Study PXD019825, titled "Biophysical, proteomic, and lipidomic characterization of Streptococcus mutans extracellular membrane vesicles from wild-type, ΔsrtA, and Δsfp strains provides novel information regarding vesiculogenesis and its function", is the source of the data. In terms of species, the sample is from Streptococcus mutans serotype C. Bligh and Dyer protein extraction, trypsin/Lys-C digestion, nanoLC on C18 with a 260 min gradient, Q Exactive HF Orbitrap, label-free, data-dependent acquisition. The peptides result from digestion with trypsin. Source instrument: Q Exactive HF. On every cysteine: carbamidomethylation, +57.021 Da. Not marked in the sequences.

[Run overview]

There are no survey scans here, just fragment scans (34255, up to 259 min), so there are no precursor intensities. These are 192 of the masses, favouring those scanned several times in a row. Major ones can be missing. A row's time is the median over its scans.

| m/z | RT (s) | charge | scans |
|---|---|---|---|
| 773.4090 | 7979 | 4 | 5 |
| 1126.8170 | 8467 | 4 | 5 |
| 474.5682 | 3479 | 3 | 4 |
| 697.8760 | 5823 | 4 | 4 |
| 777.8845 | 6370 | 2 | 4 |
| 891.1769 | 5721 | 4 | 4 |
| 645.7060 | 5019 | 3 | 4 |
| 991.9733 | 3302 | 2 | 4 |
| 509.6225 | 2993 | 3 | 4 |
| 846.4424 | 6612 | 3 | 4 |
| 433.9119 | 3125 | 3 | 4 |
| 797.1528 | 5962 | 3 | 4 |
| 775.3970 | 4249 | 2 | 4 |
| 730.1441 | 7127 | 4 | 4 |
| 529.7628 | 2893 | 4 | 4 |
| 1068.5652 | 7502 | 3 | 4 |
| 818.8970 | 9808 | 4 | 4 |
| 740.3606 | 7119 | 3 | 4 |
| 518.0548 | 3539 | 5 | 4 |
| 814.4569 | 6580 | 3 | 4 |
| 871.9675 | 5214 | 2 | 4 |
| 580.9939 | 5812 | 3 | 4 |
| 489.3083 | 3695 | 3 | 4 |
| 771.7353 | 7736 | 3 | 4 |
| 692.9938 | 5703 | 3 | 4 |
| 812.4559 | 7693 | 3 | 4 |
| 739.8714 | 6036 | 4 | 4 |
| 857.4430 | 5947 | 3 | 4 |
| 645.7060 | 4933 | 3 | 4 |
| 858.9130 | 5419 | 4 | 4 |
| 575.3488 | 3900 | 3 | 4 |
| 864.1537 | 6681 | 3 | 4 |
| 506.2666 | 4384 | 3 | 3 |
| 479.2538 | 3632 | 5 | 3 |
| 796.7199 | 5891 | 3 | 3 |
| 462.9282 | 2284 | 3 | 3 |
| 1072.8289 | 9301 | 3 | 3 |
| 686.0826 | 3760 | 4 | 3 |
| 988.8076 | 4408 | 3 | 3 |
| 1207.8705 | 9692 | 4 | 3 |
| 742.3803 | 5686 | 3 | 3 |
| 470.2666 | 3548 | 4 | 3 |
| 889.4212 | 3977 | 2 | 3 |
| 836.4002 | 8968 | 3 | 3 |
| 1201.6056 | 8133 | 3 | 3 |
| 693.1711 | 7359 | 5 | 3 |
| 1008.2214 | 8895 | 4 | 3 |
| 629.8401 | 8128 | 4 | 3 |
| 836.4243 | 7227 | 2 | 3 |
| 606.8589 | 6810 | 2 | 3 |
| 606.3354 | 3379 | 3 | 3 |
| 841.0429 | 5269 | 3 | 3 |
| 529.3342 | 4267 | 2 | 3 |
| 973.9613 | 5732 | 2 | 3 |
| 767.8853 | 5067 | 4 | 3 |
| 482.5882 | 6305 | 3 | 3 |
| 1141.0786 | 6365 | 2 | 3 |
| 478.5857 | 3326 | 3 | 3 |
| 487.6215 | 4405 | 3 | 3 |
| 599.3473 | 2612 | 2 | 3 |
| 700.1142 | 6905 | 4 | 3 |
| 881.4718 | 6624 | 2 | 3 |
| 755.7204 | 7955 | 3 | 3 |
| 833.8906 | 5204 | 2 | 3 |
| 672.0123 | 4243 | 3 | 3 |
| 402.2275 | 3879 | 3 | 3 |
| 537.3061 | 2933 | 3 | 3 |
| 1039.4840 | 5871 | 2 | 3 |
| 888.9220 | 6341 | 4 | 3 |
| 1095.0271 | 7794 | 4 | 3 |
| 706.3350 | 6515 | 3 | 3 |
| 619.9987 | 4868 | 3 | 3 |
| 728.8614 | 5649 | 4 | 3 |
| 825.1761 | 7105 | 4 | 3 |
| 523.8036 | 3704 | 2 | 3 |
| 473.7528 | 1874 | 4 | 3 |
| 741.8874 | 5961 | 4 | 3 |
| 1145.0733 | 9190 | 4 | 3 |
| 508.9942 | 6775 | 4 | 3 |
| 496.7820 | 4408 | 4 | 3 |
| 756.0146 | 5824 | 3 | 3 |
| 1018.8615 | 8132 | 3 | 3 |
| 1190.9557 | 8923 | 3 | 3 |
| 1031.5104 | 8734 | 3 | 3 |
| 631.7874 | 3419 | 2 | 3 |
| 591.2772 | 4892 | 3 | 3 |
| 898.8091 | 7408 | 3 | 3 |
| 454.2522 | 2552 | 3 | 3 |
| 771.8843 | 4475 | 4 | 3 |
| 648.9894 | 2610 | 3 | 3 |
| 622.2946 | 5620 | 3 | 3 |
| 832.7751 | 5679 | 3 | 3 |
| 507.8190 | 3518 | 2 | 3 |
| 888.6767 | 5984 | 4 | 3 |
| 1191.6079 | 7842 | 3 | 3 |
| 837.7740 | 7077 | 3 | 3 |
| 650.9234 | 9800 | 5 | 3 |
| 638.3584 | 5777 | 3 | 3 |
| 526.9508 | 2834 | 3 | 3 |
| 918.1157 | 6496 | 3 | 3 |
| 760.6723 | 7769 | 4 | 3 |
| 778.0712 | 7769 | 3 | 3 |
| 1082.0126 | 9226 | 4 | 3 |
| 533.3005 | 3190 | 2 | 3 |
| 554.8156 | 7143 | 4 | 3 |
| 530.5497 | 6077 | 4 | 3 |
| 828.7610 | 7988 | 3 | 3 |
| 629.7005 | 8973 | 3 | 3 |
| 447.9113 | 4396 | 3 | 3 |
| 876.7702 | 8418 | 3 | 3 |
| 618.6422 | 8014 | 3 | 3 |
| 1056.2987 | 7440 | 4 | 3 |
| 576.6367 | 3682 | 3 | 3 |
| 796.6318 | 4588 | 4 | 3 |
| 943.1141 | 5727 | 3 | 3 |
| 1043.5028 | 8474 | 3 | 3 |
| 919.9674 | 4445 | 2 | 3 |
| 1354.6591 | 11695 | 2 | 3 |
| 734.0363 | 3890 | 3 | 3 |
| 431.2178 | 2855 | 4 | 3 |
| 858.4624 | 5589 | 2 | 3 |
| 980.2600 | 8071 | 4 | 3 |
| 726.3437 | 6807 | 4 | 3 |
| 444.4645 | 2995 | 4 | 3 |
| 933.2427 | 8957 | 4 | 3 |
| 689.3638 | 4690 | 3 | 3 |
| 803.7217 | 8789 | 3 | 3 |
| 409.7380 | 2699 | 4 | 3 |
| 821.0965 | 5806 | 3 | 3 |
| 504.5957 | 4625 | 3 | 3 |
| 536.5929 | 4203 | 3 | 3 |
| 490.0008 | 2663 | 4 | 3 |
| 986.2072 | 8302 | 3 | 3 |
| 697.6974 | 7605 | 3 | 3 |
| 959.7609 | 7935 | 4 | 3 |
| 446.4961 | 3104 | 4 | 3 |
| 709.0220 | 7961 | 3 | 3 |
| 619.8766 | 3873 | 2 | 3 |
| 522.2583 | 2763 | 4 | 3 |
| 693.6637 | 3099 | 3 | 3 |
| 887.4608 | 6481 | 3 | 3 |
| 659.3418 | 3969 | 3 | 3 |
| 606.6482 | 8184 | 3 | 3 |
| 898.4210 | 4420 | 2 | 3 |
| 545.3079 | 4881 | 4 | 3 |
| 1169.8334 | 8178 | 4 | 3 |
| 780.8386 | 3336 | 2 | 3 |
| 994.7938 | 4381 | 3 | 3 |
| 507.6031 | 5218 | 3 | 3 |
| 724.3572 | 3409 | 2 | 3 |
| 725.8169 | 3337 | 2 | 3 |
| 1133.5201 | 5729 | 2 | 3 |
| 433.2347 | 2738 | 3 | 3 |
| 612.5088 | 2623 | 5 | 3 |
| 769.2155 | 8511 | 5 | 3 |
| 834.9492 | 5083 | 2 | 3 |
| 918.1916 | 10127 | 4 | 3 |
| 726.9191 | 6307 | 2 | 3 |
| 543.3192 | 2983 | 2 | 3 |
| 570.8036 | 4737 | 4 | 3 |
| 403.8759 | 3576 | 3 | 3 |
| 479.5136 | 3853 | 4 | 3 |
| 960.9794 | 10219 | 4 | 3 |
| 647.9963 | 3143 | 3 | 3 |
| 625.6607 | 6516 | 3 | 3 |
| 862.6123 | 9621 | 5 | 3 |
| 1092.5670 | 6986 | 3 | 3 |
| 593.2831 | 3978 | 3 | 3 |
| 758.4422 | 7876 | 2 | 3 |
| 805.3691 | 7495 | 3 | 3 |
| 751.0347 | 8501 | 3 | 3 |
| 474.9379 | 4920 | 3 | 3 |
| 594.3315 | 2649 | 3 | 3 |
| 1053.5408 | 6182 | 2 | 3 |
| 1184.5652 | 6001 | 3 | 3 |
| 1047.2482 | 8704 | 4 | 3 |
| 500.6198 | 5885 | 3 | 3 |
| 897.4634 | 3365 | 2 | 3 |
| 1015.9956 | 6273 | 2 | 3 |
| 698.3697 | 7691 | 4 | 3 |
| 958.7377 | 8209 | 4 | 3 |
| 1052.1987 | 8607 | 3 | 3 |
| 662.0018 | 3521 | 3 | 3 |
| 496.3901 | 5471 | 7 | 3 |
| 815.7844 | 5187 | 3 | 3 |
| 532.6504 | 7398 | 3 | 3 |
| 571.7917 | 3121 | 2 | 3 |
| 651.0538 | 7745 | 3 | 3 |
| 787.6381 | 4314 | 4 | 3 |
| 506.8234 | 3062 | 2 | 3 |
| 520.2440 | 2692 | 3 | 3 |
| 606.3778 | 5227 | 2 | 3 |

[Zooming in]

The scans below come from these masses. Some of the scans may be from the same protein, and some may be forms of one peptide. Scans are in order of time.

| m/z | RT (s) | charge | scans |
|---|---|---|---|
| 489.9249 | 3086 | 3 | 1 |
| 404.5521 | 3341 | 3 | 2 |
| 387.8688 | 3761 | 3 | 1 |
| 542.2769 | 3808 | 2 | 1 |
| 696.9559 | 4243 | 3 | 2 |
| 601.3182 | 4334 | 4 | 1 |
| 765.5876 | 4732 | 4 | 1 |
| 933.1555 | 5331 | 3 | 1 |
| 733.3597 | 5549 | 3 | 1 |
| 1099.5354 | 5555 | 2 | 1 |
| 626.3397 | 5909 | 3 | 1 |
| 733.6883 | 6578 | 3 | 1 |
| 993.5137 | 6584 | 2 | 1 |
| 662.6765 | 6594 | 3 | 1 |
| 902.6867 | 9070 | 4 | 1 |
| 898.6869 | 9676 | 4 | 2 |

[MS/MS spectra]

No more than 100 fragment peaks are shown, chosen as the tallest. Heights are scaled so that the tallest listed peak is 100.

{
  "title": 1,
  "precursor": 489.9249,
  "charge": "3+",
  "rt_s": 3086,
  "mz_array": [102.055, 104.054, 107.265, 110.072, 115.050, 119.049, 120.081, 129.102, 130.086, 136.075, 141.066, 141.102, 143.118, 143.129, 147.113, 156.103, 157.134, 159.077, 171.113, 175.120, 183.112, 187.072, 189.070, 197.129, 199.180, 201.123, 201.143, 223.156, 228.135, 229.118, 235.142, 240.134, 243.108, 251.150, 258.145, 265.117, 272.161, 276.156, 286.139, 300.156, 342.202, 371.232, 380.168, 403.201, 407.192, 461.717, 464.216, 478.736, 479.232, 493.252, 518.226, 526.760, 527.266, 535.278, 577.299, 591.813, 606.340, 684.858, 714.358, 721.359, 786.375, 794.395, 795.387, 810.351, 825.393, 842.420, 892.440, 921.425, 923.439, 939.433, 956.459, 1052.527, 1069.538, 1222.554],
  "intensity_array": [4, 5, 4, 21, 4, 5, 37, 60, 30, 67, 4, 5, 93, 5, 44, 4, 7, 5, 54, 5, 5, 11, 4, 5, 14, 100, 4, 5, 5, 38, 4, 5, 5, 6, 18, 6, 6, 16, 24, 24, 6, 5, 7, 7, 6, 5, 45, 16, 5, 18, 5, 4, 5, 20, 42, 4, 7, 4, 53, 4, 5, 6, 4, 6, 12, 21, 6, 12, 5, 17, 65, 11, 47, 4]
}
Candidate peptides:
* VADILNQHLGMEK: 0.99
Assignments: 102.055 = immonium E, 104.054 = immonium M, 110.072 = immonium H, 129.102 = y1-H2O, 130.086 = y1-NH3, 143.118 = a2, 147.113 = y1, 159.077 = int AD-CO, 171.113 = b2, 187.072 = int AD, 189.070 = int GM, 201.123 = int DI-CO, 223.156 = int HL-CO, 228.135 = int LN, 229.118 = int DI, 243.108 = int NQ, 251.150 = int HL, 258.145 = a3, 276.156 = y2, 286.139 = b3, 300.156 = int ADI, 342.202 = int DIL, 380.168 = int NQH, 407.192 = y3, 464.216 = y4, 478.736 = y8²⁺, 493.252 = int LNQH, 526.760 = y9-NH3²⁺, 527.266 = y9-NH3²⁺ isotope, 535.278 = y9²⁺, 577.299 = y5, 591.813 = y10²⁺, 684.858 = y12²⁺, 714.358 = y6, 825.393 = y7-NH3, 842.420 = y7, 939.433 = y8-NH3, 956.459 = y8, 1052.527 = y9-NH3, 1069.538 = y9

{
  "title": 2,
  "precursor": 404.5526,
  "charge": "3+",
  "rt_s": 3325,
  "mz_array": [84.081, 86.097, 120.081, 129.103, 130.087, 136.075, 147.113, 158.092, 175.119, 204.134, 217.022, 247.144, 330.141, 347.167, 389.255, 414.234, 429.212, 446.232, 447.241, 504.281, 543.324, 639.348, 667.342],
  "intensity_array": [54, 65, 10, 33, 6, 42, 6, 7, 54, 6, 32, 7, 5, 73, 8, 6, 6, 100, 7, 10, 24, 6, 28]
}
Candidate peptides:
* KFLDYVVGDR: 0.99
Assignments: 84.081 = immonium K-NH3, 86.097 = immonium L/I, 120.081 = immonium F, 136.075 = immonium Y, 158.092 = y1-NH3, 175.119 = y1, 330.141 = y3-NH3, 347.167 = y3, 389.255 = b3, 429.212 = y4-NH3, 446.232 = y4, 504.281 = b4, 639.348 = a5, 667.342 = b5

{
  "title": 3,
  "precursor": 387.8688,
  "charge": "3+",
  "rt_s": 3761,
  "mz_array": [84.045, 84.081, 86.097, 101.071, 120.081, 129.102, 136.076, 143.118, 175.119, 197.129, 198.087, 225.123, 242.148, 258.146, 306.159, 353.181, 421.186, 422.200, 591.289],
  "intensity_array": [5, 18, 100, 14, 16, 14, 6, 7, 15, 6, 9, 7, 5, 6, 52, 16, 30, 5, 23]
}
Candidate peptides:
* ELQSLGLDMR: 0.90
Assignments: 84.045 = immonium E-H2O, 86.097 = immonium L/I, 101.071 = immonium Q, 175.119 = y1, 225.123 = b2-H2O, 242.148 = int LQ, 258.146 = int SLG, 306.159 = y2, 353.181 = b3-H2O, 421.186 = y3, 591.289 = y5

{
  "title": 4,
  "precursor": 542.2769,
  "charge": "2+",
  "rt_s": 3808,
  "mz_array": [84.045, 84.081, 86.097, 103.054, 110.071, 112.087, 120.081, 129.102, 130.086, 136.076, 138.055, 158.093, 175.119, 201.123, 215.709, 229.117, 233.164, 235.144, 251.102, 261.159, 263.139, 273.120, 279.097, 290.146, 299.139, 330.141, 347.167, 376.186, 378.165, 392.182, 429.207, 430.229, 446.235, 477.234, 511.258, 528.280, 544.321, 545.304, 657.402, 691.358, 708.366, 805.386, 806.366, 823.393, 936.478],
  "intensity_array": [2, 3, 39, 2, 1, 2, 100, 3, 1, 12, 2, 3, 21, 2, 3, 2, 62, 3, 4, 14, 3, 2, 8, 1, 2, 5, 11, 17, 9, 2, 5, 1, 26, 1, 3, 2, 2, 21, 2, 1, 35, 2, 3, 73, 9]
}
Against scan 2, this peptide measures about 128.10 Da lighter. The peaks in common include that scan's y1, y3 and y4. Moved by the same mass: scan 2's b3 to 261.159 (b2 here), b4 to 376.186 (b3 here).
Candidate peptides:
* FLDYVVGDR: 0.99
Assignments: 86.097 = immonium L/I, 112.087 = immonium R-NH3, 120.081 = immonium F, 136.076 = immonium Y, 158.093 = y1-NH3, 175.119 = y1, 201.123 = int LD-CO, 229.117 = int LD, 233.164 = a2, 235.144 = int YV-CO, 251.102 = int DY-CO, 261.159 = b2, 263.139 = int YV, 273.120 = y2-NH3, 279.097 = int DY, 290.146 = y2, 330.141 = y3-NH3, 347.167 = y3, 376.186 = b3, 378.165 = int DYV, 392.182 = int LDY, 429.207 = y4-NH3, 446.235 = y4, 477.234 = int DYVV, 528.280 = y5-NH3, 545.304 = y5, 708.366 = y6, 805.386 = y7-H2O, 806.366 = y7-NH3, 823.393 = y7, 936.478 = y8

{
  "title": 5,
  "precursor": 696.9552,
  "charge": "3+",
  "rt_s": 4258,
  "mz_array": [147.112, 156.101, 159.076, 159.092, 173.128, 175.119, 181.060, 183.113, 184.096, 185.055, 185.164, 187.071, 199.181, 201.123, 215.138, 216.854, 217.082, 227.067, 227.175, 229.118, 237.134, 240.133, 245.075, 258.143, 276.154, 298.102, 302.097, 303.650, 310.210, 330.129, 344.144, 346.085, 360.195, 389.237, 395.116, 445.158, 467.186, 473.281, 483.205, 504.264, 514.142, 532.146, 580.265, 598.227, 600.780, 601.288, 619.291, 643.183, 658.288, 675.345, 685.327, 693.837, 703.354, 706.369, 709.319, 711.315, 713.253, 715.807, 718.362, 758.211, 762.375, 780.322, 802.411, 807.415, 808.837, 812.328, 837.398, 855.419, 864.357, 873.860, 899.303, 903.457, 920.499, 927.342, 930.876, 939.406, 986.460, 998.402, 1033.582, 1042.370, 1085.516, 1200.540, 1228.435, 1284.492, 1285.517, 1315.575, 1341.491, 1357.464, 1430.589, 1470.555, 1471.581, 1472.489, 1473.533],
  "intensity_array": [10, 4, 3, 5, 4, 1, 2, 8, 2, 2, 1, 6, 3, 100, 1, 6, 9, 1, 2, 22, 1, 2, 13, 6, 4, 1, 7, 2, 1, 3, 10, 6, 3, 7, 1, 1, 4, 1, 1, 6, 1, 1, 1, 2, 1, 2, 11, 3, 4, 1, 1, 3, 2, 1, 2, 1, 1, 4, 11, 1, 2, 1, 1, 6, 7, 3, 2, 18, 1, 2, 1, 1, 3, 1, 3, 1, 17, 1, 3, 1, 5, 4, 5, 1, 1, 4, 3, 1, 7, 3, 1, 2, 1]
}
Candidate peptides:
* DLDEGEDDDVMHVDDLEK: 0.99
Assignments: 147.112 = y1, 159.076 = int EG-CO, 187.071 = int EG, 201.123 = a2, 217.082 = int DE-CO, 227.067 = int DE-H2O, 229.118 = b2, 237.134 = int HV, 245.075 = int DE, 258.143 = y2-H2O, 276.154 = y2, 302.097 = int DEG, 330.129 = int DDV, 344.144 = b3, 346.085 = int DDD, 389.237 = y3, 467.186 = int HVDD, 504.264 = y4, 600.780 = y10²⁺, 601.288 = y5-H2O, 619.291 = y5, 658.288 = y11²⁺, 715.807 = y12²⁺, 718.362 = y6, 780.322 = y13²⁺, 808.837 = y14²⁺, 837.398 = y7-H2O, 855.419 = y7, 864.357 = y15-H2O²⁺, 930.876 = y16²⁺, 986.460 = y8, 1085.516 = y9, 1200.540 = y10, 1315.575 = y11, 1430.589 = y12, 1470.555 = b13

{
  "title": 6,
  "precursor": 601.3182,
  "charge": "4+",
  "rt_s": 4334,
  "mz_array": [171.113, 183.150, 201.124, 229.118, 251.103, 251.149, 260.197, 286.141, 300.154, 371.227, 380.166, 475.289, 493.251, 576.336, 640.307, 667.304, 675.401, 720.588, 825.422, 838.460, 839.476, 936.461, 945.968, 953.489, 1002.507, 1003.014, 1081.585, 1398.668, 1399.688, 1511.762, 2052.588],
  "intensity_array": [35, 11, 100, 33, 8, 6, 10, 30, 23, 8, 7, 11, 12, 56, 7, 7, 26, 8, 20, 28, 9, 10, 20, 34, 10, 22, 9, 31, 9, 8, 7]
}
Against scan 1, this peptide measures about 934.49 Da heavier. Shared peaks include that scan's b2 and b3. Moved by the same mass, divided by the ion's charge: scan 1's y1 to 1081.585 (y9 here), y5 to 1511.762 (y13 here), y8²⁺ to 945.968 (y16²⁺ here), y9²⁺ to 1002.507 (y17²⁺ here).
Candidate peptides:
* VADILNQHLGMEKDYVTSQLK: 0.90
Assignments: 171.113 = b2, 201.124 = int VT, 229.118 = int DI, 251.149 = int HL, 260.197 = y2, 286.141 = b3, 300.154 = int ADI, 371.227 = y3-NH3, 380.166 = int NQH, 475.289 = y4, 493.251 = int LNQH, 576.336 = y5, 675.401 = y6, 838.460 = y7, 936.461 = y8-NH3, 945.968 = y16²⁺, 953.489 = y8, 1002.507 = y17²⁺, 1003.014 = y17²⁺ isotope, 1081.585 = y9, 1398.668 = y12, 1511.762 = y13

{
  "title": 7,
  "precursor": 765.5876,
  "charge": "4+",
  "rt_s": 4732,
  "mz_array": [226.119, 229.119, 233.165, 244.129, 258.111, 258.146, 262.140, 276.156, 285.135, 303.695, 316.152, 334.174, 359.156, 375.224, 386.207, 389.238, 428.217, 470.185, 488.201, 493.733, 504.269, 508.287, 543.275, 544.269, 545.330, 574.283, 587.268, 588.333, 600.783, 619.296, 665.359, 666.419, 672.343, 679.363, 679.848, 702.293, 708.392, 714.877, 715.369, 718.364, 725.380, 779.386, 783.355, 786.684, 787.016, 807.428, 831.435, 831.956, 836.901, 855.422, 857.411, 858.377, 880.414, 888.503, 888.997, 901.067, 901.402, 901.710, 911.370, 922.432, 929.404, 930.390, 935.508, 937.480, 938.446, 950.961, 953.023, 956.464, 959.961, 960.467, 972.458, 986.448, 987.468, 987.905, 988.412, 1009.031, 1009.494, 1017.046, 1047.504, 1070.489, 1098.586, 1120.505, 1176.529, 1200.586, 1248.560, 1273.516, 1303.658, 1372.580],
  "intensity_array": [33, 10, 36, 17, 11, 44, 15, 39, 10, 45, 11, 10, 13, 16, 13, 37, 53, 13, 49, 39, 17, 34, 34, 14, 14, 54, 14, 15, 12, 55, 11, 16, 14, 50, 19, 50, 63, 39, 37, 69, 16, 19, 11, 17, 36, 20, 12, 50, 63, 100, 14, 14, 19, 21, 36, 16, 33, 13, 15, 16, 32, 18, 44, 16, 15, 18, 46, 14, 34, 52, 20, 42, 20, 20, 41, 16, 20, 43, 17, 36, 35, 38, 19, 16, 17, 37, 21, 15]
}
Relative to scan 5, this peptide measures about 970.48 Da heavier. Shared peaks include scan 5's y2, y3, y4, y5, y6, y7, y8 and y10²⁺.
Candidate peptides:
* DDKEVDLRDLDEGEDDDVMHVDDLEK: 0.99
Assignments: 258.146 = y2-H2O, 276.156 = y2, 285.135 = b5-H2O²⁺, 359.156 = b3, 389.238 = y3, 428.217 = y7²⁺, 470.185 = b4-H2O, 488.201 = b4, 493.733 = y8²⁺, 504.269 = y4, 543.275 = y9²⁺, 587.268 = b5, 600.783 = y10²⁺, 619.296 = y5, 702.293 = b6, 718.364 = y6, 786.684 = y20³⁺, 787.016 = y20³⁺ isotope, 855.422 = y7, 901.067 = y23³⁺, 901.402 = y23³⁺ isotope, 930.390 = b16²⁺, 986.448 = y8, 987.905 = b17²⁺, 988.412 = b17²⁺ isotope

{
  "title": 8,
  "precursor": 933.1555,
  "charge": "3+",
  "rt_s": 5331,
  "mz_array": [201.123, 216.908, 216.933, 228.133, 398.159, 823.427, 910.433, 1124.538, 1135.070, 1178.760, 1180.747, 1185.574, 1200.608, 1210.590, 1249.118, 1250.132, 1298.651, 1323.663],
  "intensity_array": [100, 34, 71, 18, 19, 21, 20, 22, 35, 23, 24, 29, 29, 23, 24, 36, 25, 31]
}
Candidate peptides:
* SLVGATGMEASLDKILSGKDGQVTYQK as its M+1 isotope: 0.60
Assignments: 201.123 = b2, 228.133 = int VGA, 823.427 = y7, 1210.590 = y11, 1249.118 = y24²⁺, 1298.651 = y25²⁺, 1323.663 = y12

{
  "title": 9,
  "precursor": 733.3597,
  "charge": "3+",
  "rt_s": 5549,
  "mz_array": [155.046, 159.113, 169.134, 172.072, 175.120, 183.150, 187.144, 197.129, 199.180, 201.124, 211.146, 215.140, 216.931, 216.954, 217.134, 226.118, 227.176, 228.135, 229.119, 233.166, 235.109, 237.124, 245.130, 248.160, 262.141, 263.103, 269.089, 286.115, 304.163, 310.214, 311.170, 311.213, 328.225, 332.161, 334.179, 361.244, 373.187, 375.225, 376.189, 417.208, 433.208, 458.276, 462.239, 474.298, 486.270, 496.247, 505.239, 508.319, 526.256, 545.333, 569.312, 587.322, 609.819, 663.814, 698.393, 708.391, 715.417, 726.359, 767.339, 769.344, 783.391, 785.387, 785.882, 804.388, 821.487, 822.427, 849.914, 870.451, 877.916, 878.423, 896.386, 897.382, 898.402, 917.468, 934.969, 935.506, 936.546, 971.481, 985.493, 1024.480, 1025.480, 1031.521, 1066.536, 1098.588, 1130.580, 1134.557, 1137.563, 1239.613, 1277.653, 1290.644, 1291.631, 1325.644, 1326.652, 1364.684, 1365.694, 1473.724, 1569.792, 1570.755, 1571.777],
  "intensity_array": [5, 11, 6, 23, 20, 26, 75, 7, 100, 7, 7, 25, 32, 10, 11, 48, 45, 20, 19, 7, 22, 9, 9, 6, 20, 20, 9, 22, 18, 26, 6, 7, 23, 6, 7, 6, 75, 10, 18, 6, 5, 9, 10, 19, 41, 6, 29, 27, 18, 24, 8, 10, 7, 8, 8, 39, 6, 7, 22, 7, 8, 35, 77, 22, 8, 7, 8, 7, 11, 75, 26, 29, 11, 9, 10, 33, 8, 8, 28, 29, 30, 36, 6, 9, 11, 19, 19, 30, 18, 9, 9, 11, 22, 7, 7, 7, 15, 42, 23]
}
Candidate peptides:
* NGNPIAEDSTTYNIYAVIDK: 0.90
Assignments: 155.046 = b2-NH3, 172.072 = b2, 262.141 = y2, 269.089 = b3-NH3, 286.115 = b3, 375.225 = y3, 474.298 = y4, 496.247 = b5, 545.333 = y5, 708.391 = y6, 821.487 = y7, 898.402 = b9, 935.506 = y8, 1098.588 = y9

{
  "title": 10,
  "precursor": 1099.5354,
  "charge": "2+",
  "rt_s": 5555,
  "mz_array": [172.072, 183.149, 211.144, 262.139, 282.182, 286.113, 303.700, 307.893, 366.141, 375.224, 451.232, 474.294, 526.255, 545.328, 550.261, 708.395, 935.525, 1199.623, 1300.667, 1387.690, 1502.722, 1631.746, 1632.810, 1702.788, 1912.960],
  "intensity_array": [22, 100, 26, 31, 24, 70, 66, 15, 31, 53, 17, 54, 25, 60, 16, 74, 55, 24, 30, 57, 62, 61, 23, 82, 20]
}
The same neutral mass as scan 9, at another charge and at about the same time. Shared peaks include that scan's b2, b3, y2, y3, y4, y5, y6 and y8.
Candidate peptides:
* NGNPIAEDSTTYNIYAVIDK: 0.99
Assignments: 172.072 = b2, 183.149 = int PI-CO, 211.144 = int PI, 262.139 = y2, 282.182 = int PIA, 286.113 = b3, 366.141 = b4-NH3, 375.224 = y3, 474.294 = y4, 545.328 = y5, 550.261 = b6-NH3, 708.395 = y6, 935.525 = y8, 1199.623 = y10, 1300.667 = y11, 1387.690 = y12, 1502.722 = y13, 1702.788 = y15, 1912.960 = y17

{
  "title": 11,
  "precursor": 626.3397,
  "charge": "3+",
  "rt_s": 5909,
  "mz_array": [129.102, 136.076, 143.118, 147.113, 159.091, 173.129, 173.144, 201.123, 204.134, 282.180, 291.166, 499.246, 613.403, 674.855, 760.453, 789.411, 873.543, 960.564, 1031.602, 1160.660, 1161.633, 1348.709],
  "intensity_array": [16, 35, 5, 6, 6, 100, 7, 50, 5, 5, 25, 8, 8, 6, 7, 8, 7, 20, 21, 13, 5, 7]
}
Candidate peptides:
* SLVGATGMEASLDKILSGK: 0.99
Assignments: 129.102 = y1-H2O, 147.113 = y1, 173.129 = a2, 201.123 = b2, 204.134 = y2, 282.180 = b3-H2O, 291.166 = y3, 674.855 = y13²⁺, 760.453 = y7, 789.411 = y16²⁺, 873.543 = y8, 960.564 = y9, 1031.602 = y10, 1160.660 = y11, 1348.709 = y13

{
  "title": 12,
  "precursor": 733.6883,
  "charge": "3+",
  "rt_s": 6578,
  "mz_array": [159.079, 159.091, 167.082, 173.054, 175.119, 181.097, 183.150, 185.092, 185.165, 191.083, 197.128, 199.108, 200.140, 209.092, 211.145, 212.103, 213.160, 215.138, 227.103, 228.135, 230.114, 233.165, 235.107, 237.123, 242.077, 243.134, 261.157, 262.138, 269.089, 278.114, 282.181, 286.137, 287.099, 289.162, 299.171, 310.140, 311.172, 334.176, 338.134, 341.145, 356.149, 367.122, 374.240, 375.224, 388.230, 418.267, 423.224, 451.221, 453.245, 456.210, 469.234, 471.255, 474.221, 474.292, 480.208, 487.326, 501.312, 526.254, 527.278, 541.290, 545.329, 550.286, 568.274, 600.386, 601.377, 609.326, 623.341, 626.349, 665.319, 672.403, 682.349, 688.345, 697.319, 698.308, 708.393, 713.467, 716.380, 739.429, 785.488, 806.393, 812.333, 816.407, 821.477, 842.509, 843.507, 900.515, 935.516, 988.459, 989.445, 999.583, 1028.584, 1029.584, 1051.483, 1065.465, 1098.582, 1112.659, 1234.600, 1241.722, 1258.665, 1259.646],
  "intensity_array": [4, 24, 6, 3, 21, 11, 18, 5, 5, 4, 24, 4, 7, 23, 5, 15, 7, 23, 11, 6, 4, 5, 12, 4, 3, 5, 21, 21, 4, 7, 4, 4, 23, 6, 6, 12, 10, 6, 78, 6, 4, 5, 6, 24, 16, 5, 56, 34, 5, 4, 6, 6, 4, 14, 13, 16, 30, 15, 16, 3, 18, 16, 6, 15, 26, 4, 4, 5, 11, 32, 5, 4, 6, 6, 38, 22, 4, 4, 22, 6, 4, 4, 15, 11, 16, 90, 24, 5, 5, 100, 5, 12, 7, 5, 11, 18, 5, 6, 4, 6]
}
Compared with scan 9, this peptide measures about 0.99 Da heavier. Recurring here: that scan's y2, y3, y4, y5, y6, y7, y8 and y9. Moved by the same mass: that scan's b2 to 173.054, b3 to 287.099.
Candidate peptides:
* N[Deamidated]GNPIAEDSTTYNIYAVIDK: 0.80
* NGN[Deamidated]PIAEDSTTYNIYAVIDK: 0.15
Assignments, assuming the first: 173.054 = b2, 262.138 = y2, 269.089 = b3-H2O, 287.099 = b3, 367.122 = b4-NH3, 375.224 = y3, 474.292 = y4, 480.208 = b5-NH3, 541.290 = y9-NH3²⁺, 545.329 = y5, 568.274 = b6, 697.319 = b7, 708.393 = y6, 812.333 = b8, 821.477 = y7, 935.516 = y8, 1098.582 = y9

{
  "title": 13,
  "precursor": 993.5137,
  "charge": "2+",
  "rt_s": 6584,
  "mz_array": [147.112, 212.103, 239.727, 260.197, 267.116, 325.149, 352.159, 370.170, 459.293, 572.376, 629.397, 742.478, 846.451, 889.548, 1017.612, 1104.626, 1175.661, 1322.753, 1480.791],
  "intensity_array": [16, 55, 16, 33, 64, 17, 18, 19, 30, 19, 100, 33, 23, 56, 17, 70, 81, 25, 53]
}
Candidate peptides:
* MYPNGTFASQFIGLAQIK: 0.99
Assignments: 147.112 = y1, 212.103 = int PN, 260.197 = y2, 267.116 = a2, 370.170 = int PNGT, 459.293 = y4, 572.376 = y5, 629.397 = y6, 742.478 = y7, 846.451 = y16²⁺, 889.548 = y8, 1017.612 = y9, 1104.626 = y10, 1175.661 = y11, 1322.753 = y12, 1480.791 = y14

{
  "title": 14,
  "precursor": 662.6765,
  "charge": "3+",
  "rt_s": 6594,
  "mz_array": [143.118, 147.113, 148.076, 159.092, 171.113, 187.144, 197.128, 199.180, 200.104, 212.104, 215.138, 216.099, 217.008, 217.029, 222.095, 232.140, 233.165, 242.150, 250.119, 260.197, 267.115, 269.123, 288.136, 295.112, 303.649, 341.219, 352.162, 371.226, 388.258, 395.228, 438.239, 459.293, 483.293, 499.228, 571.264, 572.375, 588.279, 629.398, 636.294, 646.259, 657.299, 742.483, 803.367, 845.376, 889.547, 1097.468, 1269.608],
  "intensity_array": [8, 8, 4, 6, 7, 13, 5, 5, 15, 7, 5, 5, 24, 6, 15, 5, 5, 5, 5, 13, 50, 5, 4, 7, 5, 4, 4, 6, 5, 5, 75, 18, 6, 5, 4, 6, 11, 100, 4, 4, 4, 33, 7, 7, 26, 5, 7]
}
The same neutral mass as scan 13, in a different charge state and at about the same time. Recurring here: that scan's y1, y2, y4, y5, y6, y7 and y8.
Candidate peptides:
* MYPNGTFASQFIGLAQIK: 0.99
Assignments: 143.118 = int IG-CO, 147.113 = y1, 171.113 = int IG, 200.104 = int AQ, 212.104 = int PN, 216.099 = int SQ, 242.150 = int QI, 260.197 = y2, 267.115 = a2, 269.123 = int PNG, 295.112 = b2, 371.226 = y3-NH3, 388.258 = y3, 459.293 = y4, 572.375 = y5, 588.279 = int PNGTFA, 629.398 = y6, 646.259 = b6-H2O, 742.483 = y7, 889.547 = y8, 1097.468 = b10

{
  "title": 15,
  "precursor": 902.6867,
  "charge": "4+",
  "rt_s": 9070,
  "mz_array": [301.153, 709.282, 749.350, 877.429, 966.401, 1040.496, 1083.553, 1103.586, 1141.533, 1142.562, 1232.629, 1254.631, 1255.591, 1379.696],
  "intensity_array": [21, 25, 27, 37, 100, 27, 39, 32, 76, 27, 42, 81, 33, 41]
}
Candidate peptides:
* FGEM[Oxidation]EVWALEAYGASNVLQEILTYKSDDVTGR: 0.90
Assignments: 709.282 = b6, 749.350 = y7, 877.429 = y8, 966.401 = b8, 1040.496 = y9, 1083.553 = y20²⁺, 1141.533 = y10, 1254.631 = y11

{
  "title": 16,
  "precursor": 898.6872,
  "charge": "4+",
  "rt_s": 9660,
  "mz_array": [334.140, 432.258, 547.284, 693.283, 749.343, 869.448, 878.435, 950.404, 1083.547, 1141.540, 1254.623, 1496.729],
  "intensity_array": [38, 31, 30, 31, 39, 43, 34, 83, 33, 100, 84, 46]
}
Against scan 15, this peptide measures about 16.00 Da lighter. The peaks in common include scan 15's y7, y10, y11 and y20²⁺. Moved by the same mass: scan 15's b6 to 693.283, b8 to 950.404.
Candidate peptides:
* FGEMEVWALEAYGASNVLQEILTYKSDDVTGR: 0.90
Assignments: 334.140 = b3, 432.258 = y4, 547.284 = y5, 693.283 = b6, 749.343 = y7, 869.448 = y15²⁺, 950.404 = b8, 1083.547 = y20²⁺, 1141.540 = y10, 1254.623 = y11, 1496.729 = y13

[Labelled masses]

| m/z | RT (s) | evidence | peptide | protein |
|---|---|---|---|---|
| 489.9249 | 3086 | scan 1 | VADILNQHLGMEK | pbp2x |
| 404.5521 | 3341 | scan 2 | KFLDYVVGDR | pbp2x |
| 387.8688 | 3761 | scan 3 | ELQSLGLDMR | rpoB |
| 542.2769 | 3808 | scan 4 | FLDYVVGDR | pbp2x |
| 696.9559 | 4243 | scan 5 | DLDEGEDDDVMHVDDLEK | rpoB |
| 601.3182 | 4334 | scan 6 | VADILNQHLGMEKDYVTSQLK | pbp2x |
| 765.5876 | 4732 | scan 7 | DDKEVDLRDLDEGEDDDVMHVDDLEK | rpoB |
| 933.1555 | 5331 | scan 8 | SLVGATGMEASLDKILSGKDGQVTYQK as its M+1 isotope (uncertain) | pbp2x, if the peptide is right |
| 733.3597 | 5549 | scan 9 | NGNPIAEDSTTYNIYAVIDK | pbp2x |
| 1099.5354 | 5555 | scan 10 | NGNPIAEDSTTYNIYAVIDK | pbp2x |
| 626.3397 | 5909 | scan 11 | SLVGATGMEASLDKILSGK | pbp2x |
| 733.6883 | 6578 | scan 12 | N[Deamidated]GNPIAEDSTTYNIYAVIDK (site uncertain) | pbp2x |
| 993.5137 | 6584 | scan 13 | MYPNGTFASQFIGLAQIK | pbp2x |
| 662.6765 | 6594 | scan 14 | MYPNGTFASQFIGLAQIK | pbp2x |
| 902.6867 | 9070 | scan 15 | FGEM[Oxidation]EVWALEAYGASNVLQEILTYKSDDVTGR | rpoB |
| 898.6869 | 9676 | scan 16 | FGEMEVWALEAYGASNVLQEILTYKSDDVTGR | rpoB |

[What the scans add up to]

- Scans 1, 2, 4, 6, 9, 10, 11, 12, 13 and 14: 7 peptides of Penicillin-binding protein PBP2X (pbp2x, A0AAX1K0V7). These scans cover residues 7-16, 84-103, 123-143, 188-205 and 213-231 of its 749 residues. Scan 8 may belong here too.
- Scans 3, 5, 7, 15 and 16: 4 peptides of DNA-directed RNA polymerase subunit beta (rpoB, Q8DS46). These scans cover residues 1071-1102, 1130-1139 and 1144-1169 of its 1187 residues.